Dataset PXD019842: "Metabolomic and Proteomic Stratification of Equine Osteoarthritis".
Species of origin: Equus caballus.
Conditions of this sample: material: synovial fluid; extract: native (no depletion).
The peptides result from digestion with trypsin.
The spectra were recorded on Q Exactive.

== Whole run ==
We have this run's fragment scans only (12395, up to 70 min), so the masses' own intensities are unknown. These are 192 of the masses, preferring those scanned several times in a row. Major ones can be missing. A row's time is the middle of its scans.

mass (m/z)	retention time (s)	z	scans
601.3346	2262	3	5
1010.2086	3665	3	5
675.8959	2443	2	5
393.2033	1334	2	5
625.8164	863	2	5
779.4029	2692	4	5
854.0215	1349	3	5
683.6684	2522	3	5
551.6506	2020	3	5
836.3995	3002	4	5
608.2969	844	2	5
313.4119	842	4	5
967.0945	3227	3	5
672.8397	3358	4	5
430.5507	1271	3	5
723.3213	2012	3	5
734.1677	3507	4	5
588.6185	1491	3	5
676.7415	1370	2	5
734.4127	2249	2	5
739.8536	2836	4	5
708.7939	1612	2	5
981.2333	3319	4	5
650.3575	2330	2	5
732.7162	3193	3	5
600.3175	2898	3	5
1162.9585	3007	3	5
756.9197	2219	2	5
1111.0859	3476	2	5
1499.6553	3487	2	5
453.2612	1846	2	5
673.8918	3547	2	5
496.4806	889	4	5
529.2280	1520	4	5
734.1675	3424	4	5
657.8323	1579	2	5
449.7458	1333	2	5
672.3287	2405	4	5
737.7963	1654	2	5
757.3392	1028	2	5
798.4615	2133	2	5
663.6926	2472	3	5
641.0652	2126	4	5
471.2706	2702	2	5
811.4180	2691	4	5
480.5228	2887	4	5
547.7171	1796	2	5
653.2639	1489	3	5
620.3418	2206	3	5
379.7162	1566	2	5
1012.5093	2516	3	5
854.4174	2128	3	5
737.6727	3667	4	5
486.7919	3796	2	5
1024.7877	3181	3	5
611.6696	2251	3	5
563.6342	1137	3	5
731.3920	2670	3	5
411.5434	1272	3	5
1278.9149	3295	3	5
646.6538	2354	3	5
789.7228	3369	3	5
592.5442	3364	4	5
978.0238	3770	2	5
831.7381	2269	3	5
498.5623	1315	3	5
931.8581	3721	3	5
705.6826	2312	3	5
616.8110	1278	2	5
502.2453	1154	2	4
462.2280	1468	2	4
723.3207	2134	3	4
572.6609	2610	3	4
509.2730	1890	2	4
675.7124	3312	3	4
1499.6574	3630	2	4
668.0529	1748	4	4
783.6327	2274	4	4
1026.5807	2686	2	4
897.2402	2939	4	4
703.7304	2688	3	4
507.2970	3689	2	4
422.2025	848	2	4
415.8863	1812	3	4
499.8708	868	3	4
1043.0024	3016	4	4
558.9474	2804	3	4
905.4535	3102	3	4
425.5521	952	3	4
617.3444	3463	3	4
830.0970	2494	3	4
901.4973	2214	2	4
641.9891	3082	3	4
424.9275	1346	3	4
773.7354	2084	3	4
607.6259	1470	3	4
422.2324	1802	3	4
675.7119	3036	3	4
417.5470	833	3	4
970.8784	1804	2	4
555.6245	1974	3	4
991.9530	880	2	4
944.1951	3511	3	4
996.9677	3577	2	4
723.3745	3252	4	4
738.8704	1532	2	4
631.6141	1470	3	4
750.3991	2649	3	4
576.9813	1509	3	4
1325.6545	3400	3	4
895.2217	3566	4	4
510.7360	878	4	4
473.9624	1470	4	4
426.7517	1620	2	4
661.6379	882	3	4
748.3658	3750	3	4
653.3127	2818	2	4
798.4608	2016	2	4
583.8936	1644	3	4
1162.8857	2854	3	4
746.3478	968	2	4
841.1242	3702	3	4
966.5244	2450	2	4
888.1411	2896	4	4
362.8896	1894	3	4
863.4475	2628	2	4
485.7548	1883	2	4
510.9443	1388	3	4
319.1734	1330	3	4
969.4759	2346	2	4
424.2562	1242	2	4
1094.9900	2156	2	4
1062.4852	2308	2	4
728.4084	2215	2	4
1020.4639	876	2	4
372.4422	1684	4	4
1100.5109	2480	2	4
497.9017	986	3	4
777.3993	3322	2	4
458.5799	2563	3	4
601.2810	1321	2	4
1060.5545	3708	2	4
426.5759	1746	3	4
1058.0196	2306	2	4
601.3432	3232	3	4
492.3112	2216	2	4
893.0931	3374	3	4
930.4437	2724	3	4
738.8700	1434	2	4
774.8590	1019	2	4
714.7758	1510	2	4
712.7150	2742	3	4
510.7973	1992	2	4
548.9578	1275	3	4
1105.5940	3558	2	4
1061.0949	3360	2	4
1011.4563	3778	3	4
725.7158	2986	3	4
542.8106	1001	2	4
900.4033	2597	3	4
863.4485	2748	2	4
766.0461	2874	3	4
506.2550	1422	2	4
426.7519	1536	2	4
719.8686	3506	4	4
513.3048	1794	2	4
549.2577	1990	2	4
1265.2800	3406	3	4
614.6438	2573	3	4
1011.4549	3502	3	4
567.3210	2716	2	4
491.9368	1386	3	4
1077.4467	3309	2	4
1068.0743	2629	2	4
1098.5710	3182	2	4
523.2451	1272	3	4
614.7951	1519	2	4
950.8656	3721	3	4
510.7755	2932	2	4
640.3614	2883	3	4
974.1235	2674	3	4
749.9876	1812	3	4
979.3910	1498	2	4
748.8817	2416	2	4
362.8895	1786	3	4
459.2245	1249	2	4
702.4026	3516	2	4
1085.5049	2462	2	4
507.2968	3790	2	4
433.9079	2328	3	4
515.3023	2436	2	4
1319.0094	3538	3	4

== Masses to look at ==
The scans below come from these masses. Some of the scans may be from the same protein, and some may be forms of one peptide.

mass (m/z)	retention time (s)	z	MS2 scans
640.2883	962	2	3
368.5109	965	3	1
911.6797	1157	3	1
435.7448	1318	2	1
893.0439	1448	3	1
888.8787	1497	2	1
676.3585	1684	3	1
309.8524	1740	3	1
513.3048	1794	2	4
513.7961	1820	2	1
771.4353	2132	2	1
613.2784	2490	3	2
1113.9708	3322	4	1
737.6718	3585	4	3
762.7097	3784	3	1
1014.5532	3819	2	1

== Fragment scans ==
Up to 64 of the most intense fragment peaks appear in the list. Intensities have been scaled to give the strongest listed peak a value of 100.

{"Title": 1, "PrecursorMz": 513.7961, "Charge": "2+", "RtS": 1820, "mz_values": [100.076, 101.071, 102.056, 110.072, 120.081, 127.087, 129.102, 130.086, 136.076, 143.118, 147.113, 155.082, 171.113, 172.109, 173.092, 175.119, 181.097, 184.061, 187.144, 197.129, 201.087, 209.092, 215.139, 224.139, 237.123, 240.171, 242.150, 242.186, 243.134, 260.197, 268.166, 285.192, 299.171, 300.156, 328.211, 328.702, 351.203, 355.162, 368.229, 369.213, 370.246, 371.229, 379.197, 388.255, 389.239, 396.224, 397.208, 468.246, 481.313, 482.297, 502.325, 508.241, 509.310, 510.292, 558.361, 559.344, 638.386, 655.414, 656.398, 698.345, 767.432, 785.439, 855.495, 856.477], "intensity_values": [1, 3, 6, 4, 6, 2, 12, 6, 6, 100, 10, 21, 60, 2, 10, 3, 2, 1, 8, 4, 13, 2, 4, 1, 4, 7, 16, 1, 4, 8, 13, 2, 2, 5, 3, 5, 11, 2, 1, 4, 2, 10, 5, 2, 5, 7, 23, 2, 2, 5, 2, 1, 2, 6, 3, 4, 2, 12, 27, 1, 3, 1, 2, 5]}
Ion assignments:
y1 +K: 147.113
y2 +L: 260.197
y3 +Q[+0.9840]: 389.239
y4 +I: 502.325
y5 +G: 559.344
y6 +P: 656.398
y6++: 328.702
y7 +E: 785.439
y8 +A: 856.477
b2 +AV: 171.113
b3 +A: 242.150
b5 +EP: 468.246
y1-H2O: 129.102
y1-NH3: 130.086
y2-H2O: 242.186
y3-H2O: 371.229
y7-H2O: 767.432
b3-H2O: 224.139
a2: 143.118
internal PG-CO: 127.087
internal PG: 155.082
internal AE-CO: 173.092
internal AE: 201.087
internal IQ[+0.9840]-CO: 215.139
internal IQ[+0.9840]: 243.134
internal PGI: 268.166
internal VAE: 300.156
internal AEPG: 355.162
internal VAEP: 397.208
internal PGIQ[+0.9840]L: 510.292
immonium E: 102.056
Likeliest peptide: AVAEPGIQ[+0.9840]LK (fairly high)
Protein: Cartilage oligomeric matrix protein (COMP, F6U3D3)

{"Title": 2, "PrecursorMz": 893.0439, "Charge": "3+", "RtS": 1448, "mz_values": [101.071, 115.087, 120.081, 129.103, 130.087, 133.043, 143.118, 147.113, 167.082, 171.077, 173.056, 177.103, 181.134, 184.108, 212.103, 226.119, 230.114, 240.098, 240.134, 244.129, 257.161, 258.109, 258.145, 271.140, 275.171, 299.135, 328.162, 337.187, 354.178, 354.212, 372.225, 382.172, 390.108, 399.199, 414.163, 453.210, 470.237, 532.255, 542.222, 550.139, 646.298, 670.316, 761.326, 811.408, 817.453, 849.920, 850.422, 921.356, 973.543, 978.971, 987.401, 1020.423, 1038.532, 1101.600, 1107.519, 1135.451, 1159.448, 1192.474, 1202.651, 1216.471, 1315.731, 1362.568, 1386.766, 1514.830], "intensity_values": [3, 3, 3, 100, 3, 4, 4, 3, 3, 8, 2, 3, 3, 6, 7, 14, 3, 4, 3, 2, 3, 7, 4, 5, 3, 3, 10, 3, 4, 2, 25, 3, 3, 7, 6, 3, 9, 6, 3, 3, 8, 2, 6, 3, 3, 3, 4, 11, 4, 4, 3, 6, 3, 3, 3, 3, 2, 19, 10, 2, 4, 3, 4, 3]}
Ion assignments:
y1 +K: 147.113
y2 +Q: 275.171
y3 +P: 372.225
y4 +C[+57.0215]: 532.255
y5 +N: 646.298
y6 +D: 761.326
y7 +C[+57.0215]: 921.356
y8 +V: 1020.423
y9 +D: 1135.451
y10 +G: 1192.474
y12 +GI: 1362.568
y1-NH3: 130.087
y2-H2O: 257.161
y2-NH3: 258.145
y3-H2O: 354.212
a1: 129.103
internal DG: 173.056
internal PN-CO: 184.108
internal PN: 212.103
internal PQ: 226.119
internal KD: 244.129
internal PNS: 299.135
internal C[+57.0215]DN: 390.108
internal PNSD: 414.163
internal PNSDQ: 542.222
internal C[+57.0215]DNC[+57.0215]: 550.139
internal PNSDQK: 670.316
immonium Q: 101.071
immonium C(cam): 133.043
Likeliest peptide: [+57.0215]-VPNSDQKDSDGDGIGDVC[+57.0215]DNC[+57.0215]PQK (very low)
Protein: Cartilage oligomeric matrix protein (COMP, F6U3D3), if the peptide is right

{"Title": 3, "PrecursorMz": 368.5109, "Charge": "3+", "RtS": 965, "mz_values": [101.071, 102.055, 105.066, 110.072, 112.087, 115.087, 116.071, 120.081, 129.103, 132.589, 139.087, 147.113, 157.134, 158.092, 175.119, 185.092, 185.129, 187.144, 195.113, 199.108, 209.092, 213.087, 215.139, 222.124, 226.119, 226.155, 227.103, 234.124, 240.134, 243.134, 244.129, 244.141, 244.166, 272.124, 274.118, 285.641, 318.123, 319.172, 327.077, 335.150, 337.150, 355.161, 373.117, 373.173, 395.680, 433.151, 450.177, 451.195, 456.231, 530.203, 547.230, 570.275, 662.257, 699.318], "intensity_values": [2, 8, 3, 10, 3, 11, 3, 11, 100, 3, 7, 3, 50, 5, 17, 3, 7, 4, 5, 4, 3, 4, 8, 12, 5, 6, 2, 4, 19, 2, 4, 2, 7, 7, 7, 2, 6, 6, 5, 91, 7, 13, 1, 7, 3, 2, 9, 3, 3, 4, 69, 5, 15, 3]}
Ion assignments:
y1 +R: 175.119
y2 +C[+57.0215]: 335.150
y3 +D: 450.177
y4 +P: 547.230
y4++: 274.118
y5 +D: 662.257
y6++ +K: 395.680
b2 +AL: 185.129
y1-NH3: 158.092
y2-NH3: 318.123
y3-NH3: 433.151
y4-NH3: 530.203
y7-H2O++: 451.195
a2: 157.134
internal DP-CO: 185.092
internal DP: 213.087
internal LE-CO: 215.139
internal LE: 243.134
internal KD: 244.129
internal EKD-H2O: 355.161
internal PDC[+57.0215]: 373.117
internal EKD: 373.173
immonium E: 102.055
immonium R-NH3: 112.087
Likeliest peptide: ALEKDPDC[+57.0215]R (high)
Protein: Lymphocyte cytosolic protein 1 (LCP1, A0A5F5Q0H5)

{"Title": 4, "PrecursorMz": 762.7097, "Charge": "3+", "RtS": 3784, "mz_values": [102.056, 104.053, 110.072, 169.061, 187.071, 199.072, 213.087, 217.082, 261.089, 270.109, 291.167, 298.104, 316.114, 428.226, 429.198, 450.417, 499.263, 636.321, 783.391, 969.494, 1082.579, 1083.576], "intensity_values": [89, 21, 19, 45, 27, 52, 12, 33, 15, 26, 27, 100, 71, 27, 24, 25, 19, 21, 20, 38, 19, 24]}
Ion assignments:
y3 +SGK: 291.167
y4 +H: 428.226
y5 +A: 499.263
y6 +H: 636.321
y7 +F: 783.391
y9 +SV: 969.494
y10 +I: 1082.579
b2 +[+42.0106]-GS: 187.071
b3 +E: 316.114
b4 +L: 429.198
b2-H2O: 169.061
b3-H2O: 298.104
internal SE-H2O: 199.072
internal SE: 217.082
internal ME: 261.089
immonium E: 102.056
immonium M: 104.053
immonium H: 110.072
y10 isotope: 1083.576
Likeliest peptide: [+42.0106]-GSELETAMETLISVFHAHSGK (high)
Protein: Protein S100-A1 (S100A1, F6UNB9)

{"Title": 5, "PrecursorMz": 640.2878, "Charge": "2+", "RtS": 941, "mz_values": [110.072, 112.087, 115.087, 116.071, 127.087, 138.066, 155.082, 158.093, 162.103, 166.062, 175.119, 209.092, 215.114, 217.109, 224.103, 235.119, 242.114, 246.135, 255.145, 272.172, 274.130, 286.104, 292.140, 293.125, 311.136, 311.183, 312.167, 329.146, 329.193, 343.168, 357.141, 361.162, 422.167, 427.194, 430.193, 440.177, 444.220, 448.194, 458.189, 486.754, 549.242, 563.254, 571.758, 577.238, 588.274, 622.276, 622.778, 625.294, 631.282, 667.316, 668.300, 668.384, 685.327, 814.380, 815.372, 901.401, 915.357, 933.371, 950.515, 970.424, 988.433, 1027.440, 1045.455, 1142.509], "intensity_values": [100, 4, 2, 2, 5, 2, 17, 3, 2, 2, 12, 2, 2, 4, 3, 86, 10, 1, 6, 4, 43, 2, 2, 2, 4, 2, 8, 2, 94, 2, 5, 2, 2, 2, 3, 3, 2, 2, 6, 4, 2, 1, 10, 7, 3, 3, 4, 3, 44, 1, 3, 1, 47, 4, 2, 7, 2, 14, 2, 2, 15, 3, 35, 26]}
Ion assignments:
y1 +R: 175.119
y2 +P: 272.172
y3 +G: 329.193
y4 +D: 444.220
y6 +GS: 588.274
y7 +P: 685.327
y7++: 343.168
y9 +SE: 901.401
y10 +S: 988.433
y11 +G: 1045.455
y12 +P: 1142.509
y12++: 571.758
b2 +HP: 235.119
b3 +G: 292.140
y1-NH3: 158.093
y2-NH3: 255.145
y3-H2O: 311.183
y3-NH3: 312.167
y4-NH3: 427.194
y7-H2O: 667.316
y7-NH3: 668.300
y10-H2O: 970.424
y11-H2O: 1027.440
b2-H2O: 217.109
b3-H2O: 274.130
b4-H2O: 361.162
b5-H2O: 448.194
b6-H2O: 577.238
b10-H2O: 933.371
precursor-H2O++: 631.282
internal PG-CO: 127.087
internal PG: 155.082
internal PGS-H2O: 224.103
internal PGS: 242.114
internal PGSS: 329.146
internal PGSD: 357.141
internal PGSSE: 458.189
immonium H: 110.072
immonium R-NH3: 112.087
Likeliest peptide: HPGSSEPGSDGPR (high)
Protein: Fibrinogen alpha chain (FGA, A0A3Q2HTG2)

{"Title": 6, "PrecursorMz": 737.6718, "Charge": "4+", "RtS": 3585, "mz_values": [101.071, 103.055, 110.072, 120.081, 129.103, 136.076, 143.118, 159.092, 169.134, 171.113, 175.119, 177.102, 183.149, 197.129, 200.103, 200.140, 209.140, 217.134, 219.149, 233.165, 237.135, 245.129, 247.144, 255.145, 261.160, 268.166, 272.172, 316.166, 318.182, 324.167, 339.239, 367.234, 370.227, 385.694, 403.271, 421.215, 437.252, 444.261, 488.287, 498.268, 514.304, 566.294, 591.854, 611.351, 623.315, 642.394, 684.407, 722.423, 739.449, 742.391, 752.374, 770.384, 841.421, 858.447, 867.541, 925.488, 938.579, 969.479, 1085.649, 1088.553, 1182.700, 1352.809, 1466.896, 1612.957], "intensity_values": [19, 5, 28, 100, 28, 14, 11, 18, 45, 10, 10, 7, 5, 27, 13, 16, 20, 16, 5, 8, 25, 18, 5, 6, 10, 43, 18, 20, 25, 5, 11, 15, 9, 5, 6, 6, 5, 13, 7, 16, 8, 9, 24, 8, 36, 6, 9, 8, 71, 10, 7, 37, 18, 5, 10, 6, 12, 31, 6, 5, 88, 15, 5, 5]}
Ion assignments:
y1 +R: 175.119
y6: 642.394
y7 +P: 739.449
y7++: 370.227
y8 +K: 867.541
y9 +A: 938.579
y10 +F: 1085.649
y11 +P: 1182.700
y11++: 591.854
y13 +GI: 1352.809
y15 +FL: 1612.957
b2 +HV: 237.135
b3 +S: 324.167
b4 +L: 437.252
b5 +E: 566.294
b6 +G: 623.315
b7 +F: 770.384
b7++: 385.694
b8 +A: 841.421
b8++: 421.215
b9 +Q: 969.479
y7-NH3: 722.423
b7-H2O: 752.374
a2: 209.140
a7: 742.391
internal VA-CO: 143.118
internal PV-CO: 169.134
internal VA: 171.113
internal PV: 197.129
internal AQ: 200.103
internal AK: 200.140
internal PF-CO: 217.134
internal VF-CO: 219.149
internal FL-CO: 233.165
internal PF: 245.129
internal VF: 247.144
internal FL: 261.160
internal PVA: 268.166
internal PFA: 316.166
internal AVF: 318.182
internal PVAV: 367.234
internal PFAK: 444.261
internal PVAVF: 514.304
immonium Q: 101.071
immonium H: 110.072
immonium F: 120.081
Likeliest peptide: HVSLEGFAQPVAVFLGIPFAKPPLGSLR (high)
Protein: Carboxylic ester hydrolase (LOC100050685, A0A9L0SFT5)
Apparently also in the isolation window: SAGWNIPIGLLYWQLPEPR (3+, m/z 737.40): y2 272.172, y4 498.268, y5 611.351, y7 925.488, y8 1088.553

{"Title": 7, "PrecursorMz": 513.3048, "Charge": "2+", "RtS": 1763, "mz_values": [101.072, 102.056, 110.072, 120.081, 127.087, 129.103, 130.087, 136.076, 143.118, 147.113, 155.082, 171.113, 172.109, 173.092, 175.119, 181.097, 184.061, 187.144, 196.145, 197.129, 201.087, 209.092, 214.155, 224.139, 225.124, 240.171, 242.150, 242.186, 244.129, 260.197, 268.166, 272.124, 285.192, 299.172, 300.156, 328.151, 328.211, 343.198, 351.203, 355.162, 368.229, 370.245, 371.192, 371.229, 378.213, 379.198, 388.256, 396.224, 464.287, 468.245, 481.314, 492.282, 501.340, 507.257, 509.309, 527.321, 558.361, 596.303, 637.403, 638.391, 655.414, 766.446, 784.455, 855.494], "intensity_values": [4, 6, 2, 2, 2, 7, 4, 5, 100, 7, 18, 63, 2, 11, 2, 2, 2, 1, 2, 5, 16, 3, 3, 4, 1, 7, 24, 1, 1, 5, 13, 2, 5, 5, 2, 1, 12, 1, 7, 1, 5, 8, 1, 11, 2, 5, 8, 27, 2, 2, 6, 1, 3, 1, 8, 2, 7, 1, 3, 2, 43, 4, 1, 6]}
Against scan 1, this peptide measures about 0.98 Da lighter. Shared peaks include that scan's b2, b3, b5, y1 and y2. Moved by the same mass, divided by the ion's charge: that scan's y3 to 388.256, y4 to 501.340, y5 to 558.361, y6 to 655.414, y6++ to 328.211.
Ion assignments:
y1 +K: 147.113
y2 +L: 260.197
y3 +Q: 388.256
y4 +I: 501.340
y5 +G: 558.361
y6 +P: 655.414
y6++: 328.211
y7 +E: 784.455
y8 +A: 855.494
b2 +AV: 171.113
b3 +A: 242.150
b4 +E: 371.192
b5 +P: 468.245
y1-H2O: 129.103
y1-NH3: 130.087
y2-H2O: 242.186
y3-H2O: 370.245
y3-NH3: 371.229
y6-NH3: 638.391
y7-H2O: 766.446
b3-H2O: 224.139
b6-H2O: 507.257
a2: 143.118
a3: 214.155
a4: 343.198
internal PG-CO: 127.087
internal PG: 155.082
internal AE-CO: 173.092
internal AE: 201.087
internal PGI: 268.166
internal GIQ: 299.172
internal VAE: 300.156
internal AEPG: 355.162
internal PGIQ: 396.224
internal PGIQL: 509.309
immonium Q: 101.072
immonium E: 102.056
Likeliest peptide: AVAEPGIQLK (high)
Protein: Cartilage oligomeric matrix protein (COMP, F6U3D3)

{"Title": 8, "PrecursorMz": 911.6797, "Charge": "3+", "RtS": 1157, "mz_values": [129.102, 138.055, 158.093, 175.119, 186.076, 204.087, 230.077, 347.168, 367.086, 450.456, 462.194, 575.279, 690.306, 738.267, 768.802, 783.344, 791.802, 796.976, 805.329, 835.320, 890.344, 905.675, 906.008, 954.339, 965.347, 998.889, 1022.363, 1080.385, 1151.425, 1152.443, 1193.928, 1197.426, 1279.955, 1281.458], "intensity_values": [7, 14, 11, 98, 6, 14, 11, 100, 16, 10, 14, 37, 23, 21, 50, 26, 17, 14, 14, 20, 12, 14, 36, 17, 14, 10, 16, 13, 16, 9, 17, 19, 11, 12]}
Ion assignments:
y1 +R: 175.119
y3 +GD: 347.168
y4 +D: 462.194
y5 +I: 575.279
y6 +D: 690.306
y7 +D: 805.329
y9 +C[+57.0215]D: 1080.385
y10 +A: 1151.425
y14++: 768.802
y16++ +QD: 890.344
y22+++: 835.320
b2 +ND: 230.077
b3 +D[+21.9819]: 367.086
b6 +QKD: 738.267
b8 +TD: 954.339
b10 +QD: 1197.426
b14++: 791.802
b18++: 1022.363
b21++ +DID: 1193.928
b23++ +GD: 1279.955
y1-NH3: 158.093
precursor-H2O+++: 905.675
precursor-NH3+++: 906.008
Likeliest peptide: NDDQKDTDQDGRGDAC[+57.0215]DDDIDGDR plus a sodium ion in place of a proton (+21.982 Da), site not determined (fairly high)
Protein: Cartilage oligomeric matrix protein (COMP, F6U3D3)

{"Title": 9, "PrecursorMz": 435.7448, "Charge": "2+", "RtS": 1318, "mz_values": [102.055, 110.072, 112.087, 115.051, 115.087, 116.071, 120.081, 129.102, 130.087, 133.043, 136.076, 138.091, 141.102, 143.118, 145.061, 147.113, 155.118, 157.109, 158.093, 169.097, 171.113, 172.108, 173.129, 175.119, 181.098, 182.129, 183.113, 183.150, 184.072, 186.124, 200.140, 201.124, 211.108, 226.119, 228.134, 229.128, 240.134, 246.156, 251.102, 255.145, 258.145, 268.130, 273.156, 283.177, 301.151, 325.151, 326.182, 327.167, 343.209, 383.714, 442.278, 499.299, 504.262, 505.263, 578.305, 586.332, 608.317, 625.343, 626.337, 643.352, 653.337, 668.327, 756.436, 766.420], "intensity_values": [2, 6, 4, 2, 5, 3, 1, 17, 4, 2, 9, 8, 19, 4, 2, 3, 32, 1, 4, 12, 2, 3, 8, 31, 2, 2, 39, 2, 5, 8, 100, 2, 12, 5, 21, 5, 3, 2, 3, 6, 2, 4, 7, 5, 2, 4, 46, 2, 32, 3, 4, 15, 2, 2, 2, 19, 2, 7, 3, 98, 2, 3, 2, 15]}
Ion assignments:
y1 +R: 175.119
y2 +A: 246.156
y3 +P: 343.209
y4 +V: 442.278
y5 +G: 499.299
y6 +S: 586.332
y7 +G: 643.352
y8 +L: 756.436
b2 +NL: 228.134
y1-H2O: 157.109
y1-NH3: 158.093
y2-NH3: 229.128
y3-NH3: 326.182
b2-NH3: 211.108
b3-NH3: 268.130
a2: 200.140
internal PA-CO: 141.102
internal LG-CO: 143.118
internal GS: 145.061
internal PA: 169.097
internal LG: 171.113
internal LGS-H2O: 240.134
internal LGS: 258.145
internal GSGV: 301.151
immonium R-NH3: 112.087
Likeliest peptide: NLGSGVPAR (high)
Protein: Ig-like domain-containing protein (F6TED1)

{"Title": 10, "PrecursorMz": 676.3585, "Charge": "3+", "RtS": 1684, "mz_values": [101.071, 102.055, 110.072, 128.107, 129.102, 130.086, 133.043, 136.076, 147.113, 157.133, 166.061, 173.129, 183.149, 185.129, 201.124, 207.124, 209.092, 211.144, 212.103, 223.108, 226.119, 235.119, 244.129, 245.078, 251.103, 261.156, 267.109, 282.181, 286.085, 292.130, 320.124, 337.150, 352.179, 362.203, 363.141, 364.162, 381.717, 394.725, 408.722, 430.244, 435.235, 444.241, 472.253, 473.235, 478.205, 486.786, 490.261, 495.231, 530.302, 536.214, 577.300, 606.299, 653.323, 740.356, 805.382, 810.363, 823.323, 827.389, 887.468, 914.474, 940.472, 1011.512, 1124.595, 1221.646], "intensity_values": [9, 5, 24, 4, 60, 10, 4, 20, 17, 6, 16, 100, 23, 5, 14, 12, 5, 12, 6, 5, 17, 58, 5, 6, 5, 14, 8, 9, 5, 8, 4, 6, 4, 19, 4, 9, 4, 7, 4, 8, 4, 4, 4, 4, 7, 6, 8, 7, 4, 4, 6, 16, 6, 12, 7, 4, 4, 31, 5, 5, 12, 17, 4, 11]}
Ion assignments:
y1 +K: 147.113
y2 +N: 261.156
y3 +T: 362.203
y4 +Q: 490.261
y5 +Y: 653.323
y6 +S: 740.356
y7 +S: 827.389
y8 +L: 940.472
y9 +A: 1011.512
y10 +L: 1124.595
y11 +P: 1221.646
y15+++: 577.300
b2 +SL: 201.124
b4 +PH: 435.235
y1-H2O: 129.102
y1-NH3: 130.086
y2-NH3: 244.129
y4-H2O: 472.253
y4-NH3: 473.235
y7-NH3: 810.363
a2: 173.129
internal LA-CO: 157.133
internal LP-CO: 183.149
internal LA: 185.129
internal PH-CO: 207.124
internal LP: 211.144
internal SY-CO: 223.108
internal PH: 235.119
internal SY: 251.103
internal HE: 267.109
internal PLA: 282.181
internal YQ: 292.130
internal PHE: 364.162
internal PHEN: 478.205
internal PHENK: 606.299
immonium Q: 101.071
immonium E: 102.055
immonium H: 110.072
immonium Y: 136.076
Likeliest peptide: SLPHENKPLALSSYQTNK (high)
Protein: Cystatin domain-containing protein (A0A9L0TL07)

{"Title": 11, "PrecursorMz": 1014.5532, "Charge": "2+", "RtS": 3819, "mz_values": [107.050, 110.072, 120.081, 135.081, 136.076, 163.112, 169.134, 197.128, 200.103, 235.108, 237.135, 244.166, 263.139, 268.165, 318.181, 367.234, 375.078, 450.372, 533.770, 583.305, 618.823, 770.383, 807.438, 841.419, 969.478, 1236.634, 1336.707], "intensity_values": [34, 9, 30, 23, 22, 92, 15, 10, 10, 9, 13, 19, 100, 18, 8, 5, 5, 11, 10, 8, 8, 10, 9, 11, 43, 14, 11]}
Against scan 6, the neutral mass is about 919.57 Da lighter. The peaks in common include that scan's b2, b7, b8 and b9. Moved by the same mass: scan 6's y11 to 263.139 (y2 here).
Ion assignments:
y2 +PF: 263.139
b2 +HV: 237.135
b7: 770.383
b8 +A: 841.419
b9 +Q: 969.478
b10++ +P: 533.770
b11++ +V: 583.305
b12 +A: 1236.634
b12++: 618.823
internal PV-CO: 169.134
internal PV: 197.128
internal AQ: 200.103
internal PVA: 268.165
internal AVF: 318.181
internal PVAV: 367.234
immonium H: 110.072
immonium F: 120.081
Likeliest peptide: HVSLEGFAQPVAVFLGIPF (fairly high)
Protein: Carboxylic ester hydrolase (LOC100050685, A0A9L0SFT5)

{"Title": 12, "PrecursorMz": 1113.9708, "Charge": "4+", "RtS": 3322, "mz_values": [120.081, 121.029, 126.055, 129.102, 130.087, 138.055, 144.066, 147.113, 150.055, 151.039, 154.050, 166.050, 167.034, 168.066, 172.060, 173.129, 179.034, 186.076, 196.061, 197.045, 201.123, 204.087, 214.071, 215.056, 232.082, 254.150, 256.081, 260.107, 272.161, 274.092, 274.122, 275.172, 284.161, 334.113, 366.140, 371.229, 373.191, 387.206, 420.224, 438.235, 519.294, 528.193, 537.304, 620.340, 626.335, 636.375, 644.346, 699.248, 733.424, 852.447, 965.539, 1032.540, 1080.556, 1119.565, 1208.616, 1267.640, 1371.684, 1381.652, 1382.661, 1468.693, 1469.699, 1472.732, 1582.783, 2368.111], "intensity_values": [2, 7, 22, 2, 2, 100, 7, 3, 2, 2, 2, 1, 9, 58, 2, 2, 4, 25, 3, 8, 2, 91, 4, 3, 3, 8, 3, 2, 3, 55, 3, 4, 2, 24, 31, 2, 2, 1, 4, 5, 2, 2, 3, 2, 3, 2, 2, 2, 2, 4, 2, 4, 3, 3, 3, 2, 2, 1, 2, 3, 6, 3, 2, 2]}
Ion assignments: none made
Likeliest peptide: not identified

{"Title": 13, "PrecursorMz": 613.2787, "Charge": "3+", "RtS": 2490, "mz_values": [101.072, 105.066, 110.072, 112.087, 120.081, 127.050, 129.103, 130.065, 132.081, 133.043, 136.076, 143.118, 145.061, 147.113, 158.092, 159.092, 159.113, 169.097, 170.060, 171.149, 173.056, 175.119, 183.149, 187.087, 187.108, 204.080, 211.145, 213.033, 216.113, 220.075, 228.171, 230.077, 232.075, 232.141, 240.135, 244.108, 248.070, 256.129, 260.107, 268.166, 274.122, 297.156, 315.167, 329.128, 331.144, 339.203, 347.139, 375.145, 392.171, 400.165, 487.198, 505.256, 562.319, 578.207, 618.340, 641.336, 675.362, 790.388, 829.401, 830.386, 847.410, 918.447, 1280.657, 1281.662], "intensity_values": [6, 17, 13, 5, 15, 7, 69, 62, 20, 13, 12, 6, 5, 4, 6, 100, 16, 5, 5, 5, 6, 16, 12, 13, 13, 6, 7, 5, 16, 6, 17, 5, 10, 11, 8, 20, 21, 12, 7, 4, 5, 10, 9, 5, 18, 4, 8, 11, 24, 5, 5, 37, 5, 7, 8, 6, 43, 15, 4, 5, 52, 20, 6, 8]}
Ion assignments:
y1 +R: 175.119
y2 +G: 232.141
y3 +C[+57.0215]: 392.171
y4 +L: 505.256
y5 +L: 618.340
y6 +G: 675.362
y7 +N[+0.9840]: 790.388
y8 +G: 847.410
y9 +A: 918.447
b2 +SC[+57.0215]: 248.070
b3 +V: 347.139
b5 +C[+57.0215]A: 578.207
y1-NH3: 158.092
y3-NH3: 375.145
y8-NH3: 830.386
b3-H2O: 329.128
a2: 220.075
internal GN[+0.9840]-CO: 145.061
internal GN[+0.9840]: 173.056
internal C[+57.0215]A-CO: 204.080
internal GW-CO: 216.113
internal GN[+0.9840]G: 230.077
internal C[+57.0215]A: 232.075
internal GW: 244.108
internal C[+57.0215]V: 260.107
internal LC[+57.0215]: 274.122
internal VC[+57.0215]A: 331.144
immonium R-NH3: 112.087
immonium C(cam): 133.043
immonium W: 159.092
Likeliest peptide: SC[+57.0215]VC[+57.0215]AVGWAGN[+0.9840]GLLC[+57.0215]GR (high)
Protein: Cartilage oligomeric matrix protein (COMP, F6U3D3)

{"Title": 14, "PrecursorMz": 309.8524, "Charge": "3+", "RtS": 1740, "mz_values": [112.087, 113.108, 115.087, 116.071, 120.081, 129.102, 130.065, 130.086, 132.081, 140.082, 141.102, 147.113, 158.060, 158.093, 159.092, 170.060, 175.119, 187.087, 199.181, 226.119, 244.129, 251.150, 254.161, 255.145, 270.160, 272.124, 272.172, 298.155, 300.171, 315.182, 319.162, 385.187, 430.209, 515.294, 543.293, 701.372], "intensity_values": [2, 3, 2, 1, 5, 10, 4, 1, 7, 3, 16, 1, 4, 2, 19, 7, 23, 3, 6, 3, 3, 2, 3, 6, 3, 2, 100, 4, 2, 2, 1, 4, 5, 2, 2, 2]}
Ion assignments:
y1 +R: 175.119
y2 +P: 272.172
y4 +KD: 515.294
y5 +W: 701.372
y1-NH3: 158.093
y2-H2O: 254.161
y2-NH3: 255.145
a2: 199.181
internal KD: 244.129
internal LW: 300.171
internal WK: 315.182
internal WKD: 430.209
internal LWKD: 543.293
immonium R-NH3: 112.087
immonium W: 159.092
Likeliest peptide: LLWKDPR (high)
Protein: Cartilage oligomeric matrix protein (COMP, F6U3D3)

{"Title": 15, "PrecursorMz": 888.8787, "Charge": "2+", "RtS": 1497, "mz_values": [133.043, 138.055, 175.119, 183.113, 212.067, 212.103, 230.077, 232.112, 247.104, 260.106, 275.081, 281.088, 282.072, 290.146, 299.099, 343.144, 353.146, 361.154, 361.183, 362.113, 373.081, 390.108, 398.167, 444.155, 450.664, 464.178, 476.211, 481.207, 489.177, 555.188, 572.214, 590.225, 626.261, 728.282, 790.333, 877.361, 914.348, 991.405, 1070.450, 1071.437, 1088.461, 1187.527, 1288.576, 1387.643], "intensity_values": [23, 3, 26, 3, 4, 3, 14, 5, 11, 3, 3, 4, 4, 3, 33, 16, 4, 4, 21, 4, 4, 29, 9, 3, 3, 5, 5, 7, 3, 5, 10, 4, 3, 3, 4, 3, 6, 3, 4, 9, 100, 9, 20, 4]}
Ion assignments:
y1 +R: 175.119
y2 +D: 290.146
y3 +A: 361.183
y4 +D: 476.211
y7 +GQE: 790.333
y8 +S: 877.361
y9 +N: 991.405
y10 +P: 1088.461
y11 +V: 1187.527
y12 +T: 1288.576
y13 +V: 1387.643
b2 +DN: 230.077
b3 +C[+57.0215]: 390.108
b4 +V: 489.177
b5 +T: 590.225
y10-H2O: 1070.450
y10-NH3: 1071.437
b2-H2O: 212.067
b3-NH3: 373.081
b5-H2O: 572.214
a3: 362.113
internal PN: 212.103
internal C[+57.0215]V-CO: 232.112
internal C[+57.0215]V: 260.106
internal NC[+57.0215]: 275.081
internal C[+57.0215]VT-H2O: 343.144
internal C[+57.0215]VT: 361.154
immonium C(cam): 133.043
Likeliest peptide: DNC[+57.0215]VTVPNSGQEDADR (high)
Protein: Cartilage oligomeric matrix protein (COMP, F6U3D3)

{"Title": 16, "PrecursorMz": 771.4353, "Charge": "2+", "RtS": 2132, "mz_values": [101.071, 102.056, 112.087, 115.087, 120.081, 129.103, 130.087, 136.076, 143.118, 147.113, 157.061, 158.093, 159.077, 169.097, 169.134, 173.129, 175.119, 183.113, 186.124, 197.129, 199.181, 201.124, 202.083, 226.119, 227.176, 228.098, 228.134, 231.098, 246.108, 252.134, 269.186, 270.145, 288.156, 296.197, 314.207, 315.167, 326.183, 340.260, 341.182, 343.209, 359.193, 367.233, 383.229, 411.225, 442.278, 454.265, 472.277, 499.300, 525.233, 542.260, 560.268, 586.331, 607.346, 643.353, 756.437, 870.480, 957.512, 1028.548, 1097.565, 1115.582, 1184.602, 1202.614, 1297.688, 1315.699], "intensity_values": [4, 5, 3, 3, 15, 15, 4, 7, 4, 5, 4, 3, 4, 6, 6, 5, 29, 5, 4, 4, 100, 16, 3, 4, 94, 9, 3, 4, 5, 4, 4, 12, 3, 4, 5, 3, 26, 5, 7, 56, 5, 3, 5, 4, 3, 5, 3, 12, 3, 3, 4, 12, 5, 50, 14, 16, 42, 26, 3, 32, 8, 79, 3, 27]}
Against scan 9, the neutral mass is about 671.38 Da heavier. The peaks in common include that scan's y1, y3, y4, y5, y6, y7 and y8.
Ion assignments:
y1 +R: 175.119
y3 +PA: 343.209
y4 +V: 442.278
y5 +G: 499.300
y6 +S: 586.331
y7 +G: 643.353
y8 +L: 756.437
y9 +N: 870.480
y10 +S: 957.512
y11 +A: 1028.548
y12 +S: 1115.582
y13 +S: 1202.614
y14 +I: 1315.699
b2 +LL: 227.176
b3 +I: 340.260
y1-NH3: 158.093
y3-NH3: 326.183
y12-H2O: 1097.565
y13-H2O: 1184.602
y14-H2O: 1297.688
a2: 199.181
internal SA: 159.077
internal PA: 169.097
internal VP-CO: 169.134
internal IS-CO: 173.129
internal IS-H2O: 183.113
internal VP: 197.129
internal IS: 201.124
internal SN: 202.083
internal SSA-H2O: 228.098
internal NL: 228.134
internal SSA: 246.108
internal ISS-H2O: 270.145
internal ISS: 288.156
internal LIS-H2O: 296.197
internal LIS: 314.207
internal SNL: 315.167
internal SGVP: 341.182
internal ISSA: 359.193
immonium R-NH3: 112.087
Likeliest peptide: LLISSASNLGSGVPAR (high)
Protein: Ig-like domain-containing protein (F6TED1)

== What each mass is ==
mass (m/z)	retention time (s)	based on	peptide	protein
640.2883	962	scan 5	HPGSSEPGSDGPR	FGA
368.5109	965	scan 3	ALEKDPDC[+57.0215]R	LCP1
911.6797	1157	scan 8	NDDQKDTDQDGRGDAC[+57.0215]DDDIDGDR + a sodium ion in place of a proton (+21.982 Da) (site open)	COMP
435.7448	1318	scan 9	NLGSGVPAR	Ig-like domain-containing protein (F6TED1)
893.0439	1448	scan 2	[+57.0215]-VPNSDQKDSDGDGIGDVC[+57.0215]DNC[+57.0215]PQK (only a guess)	COMP, if the peptide is right
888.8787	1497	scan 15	DNC[+57.0215]VTVPNSGQEDADR	COMP
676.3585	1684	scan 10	SLPHENKPLALSSYQTNK	Cystatin domain-containing protein (A0A9L0TL07)
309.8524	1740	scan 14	LLWKDPR	COMP
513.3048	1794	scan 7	AVAEPGIQLK	COMP
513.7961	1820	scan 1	AVAEPGIQ[+0.9840]LK	COMP
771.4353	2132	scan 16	LLISSASNLGSGVPAR	Ig-like domain-containing protein (F6TED1)
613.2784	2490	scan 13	SC[+57.0215]VC[+57.0215]AVGWAGN[+0.9840]GLLC[+57.0215]GR	COMP
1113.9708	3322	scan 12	unknown	-
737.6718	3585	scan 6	HVSLEGFAQPVAVFLGIPFAKPPLGSLR	Carboxylic ester hydrolase (A0A9L0SFT5)
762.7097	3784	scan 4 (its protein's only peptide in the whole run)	[+42.0106]-GSELETAMETLISVFHAHSGK	S100A1 (rests on one peptide)
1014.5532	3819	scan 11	HVSLEGFAQPVAVFLGIPF	Carboxylic ester hydrolase (A0A9L0SFT5)

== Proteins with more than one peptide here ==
- Scans 1, 7, 8, 13, 14 and 15: 5 peptides of Cartilage oligomeric matrix protein (COMP, F6U3D3). These scans cover residues 256-272, 294-309, 360-383, 633-642 and 670-676 of its 761 residues. Scan 2 may belong here too.
- Scans 6 and 11: 2 peptides of Carboxylic ester hydrolase (LOC100050685, A0A9L0SFT5). These scans cover residues 38-65 of its 550 residues.
- Scans 9 and 16: 2 peptides of Ig-like domain-containing protein (F6TED1). These scans cover residues 76-91 of its 142 residues.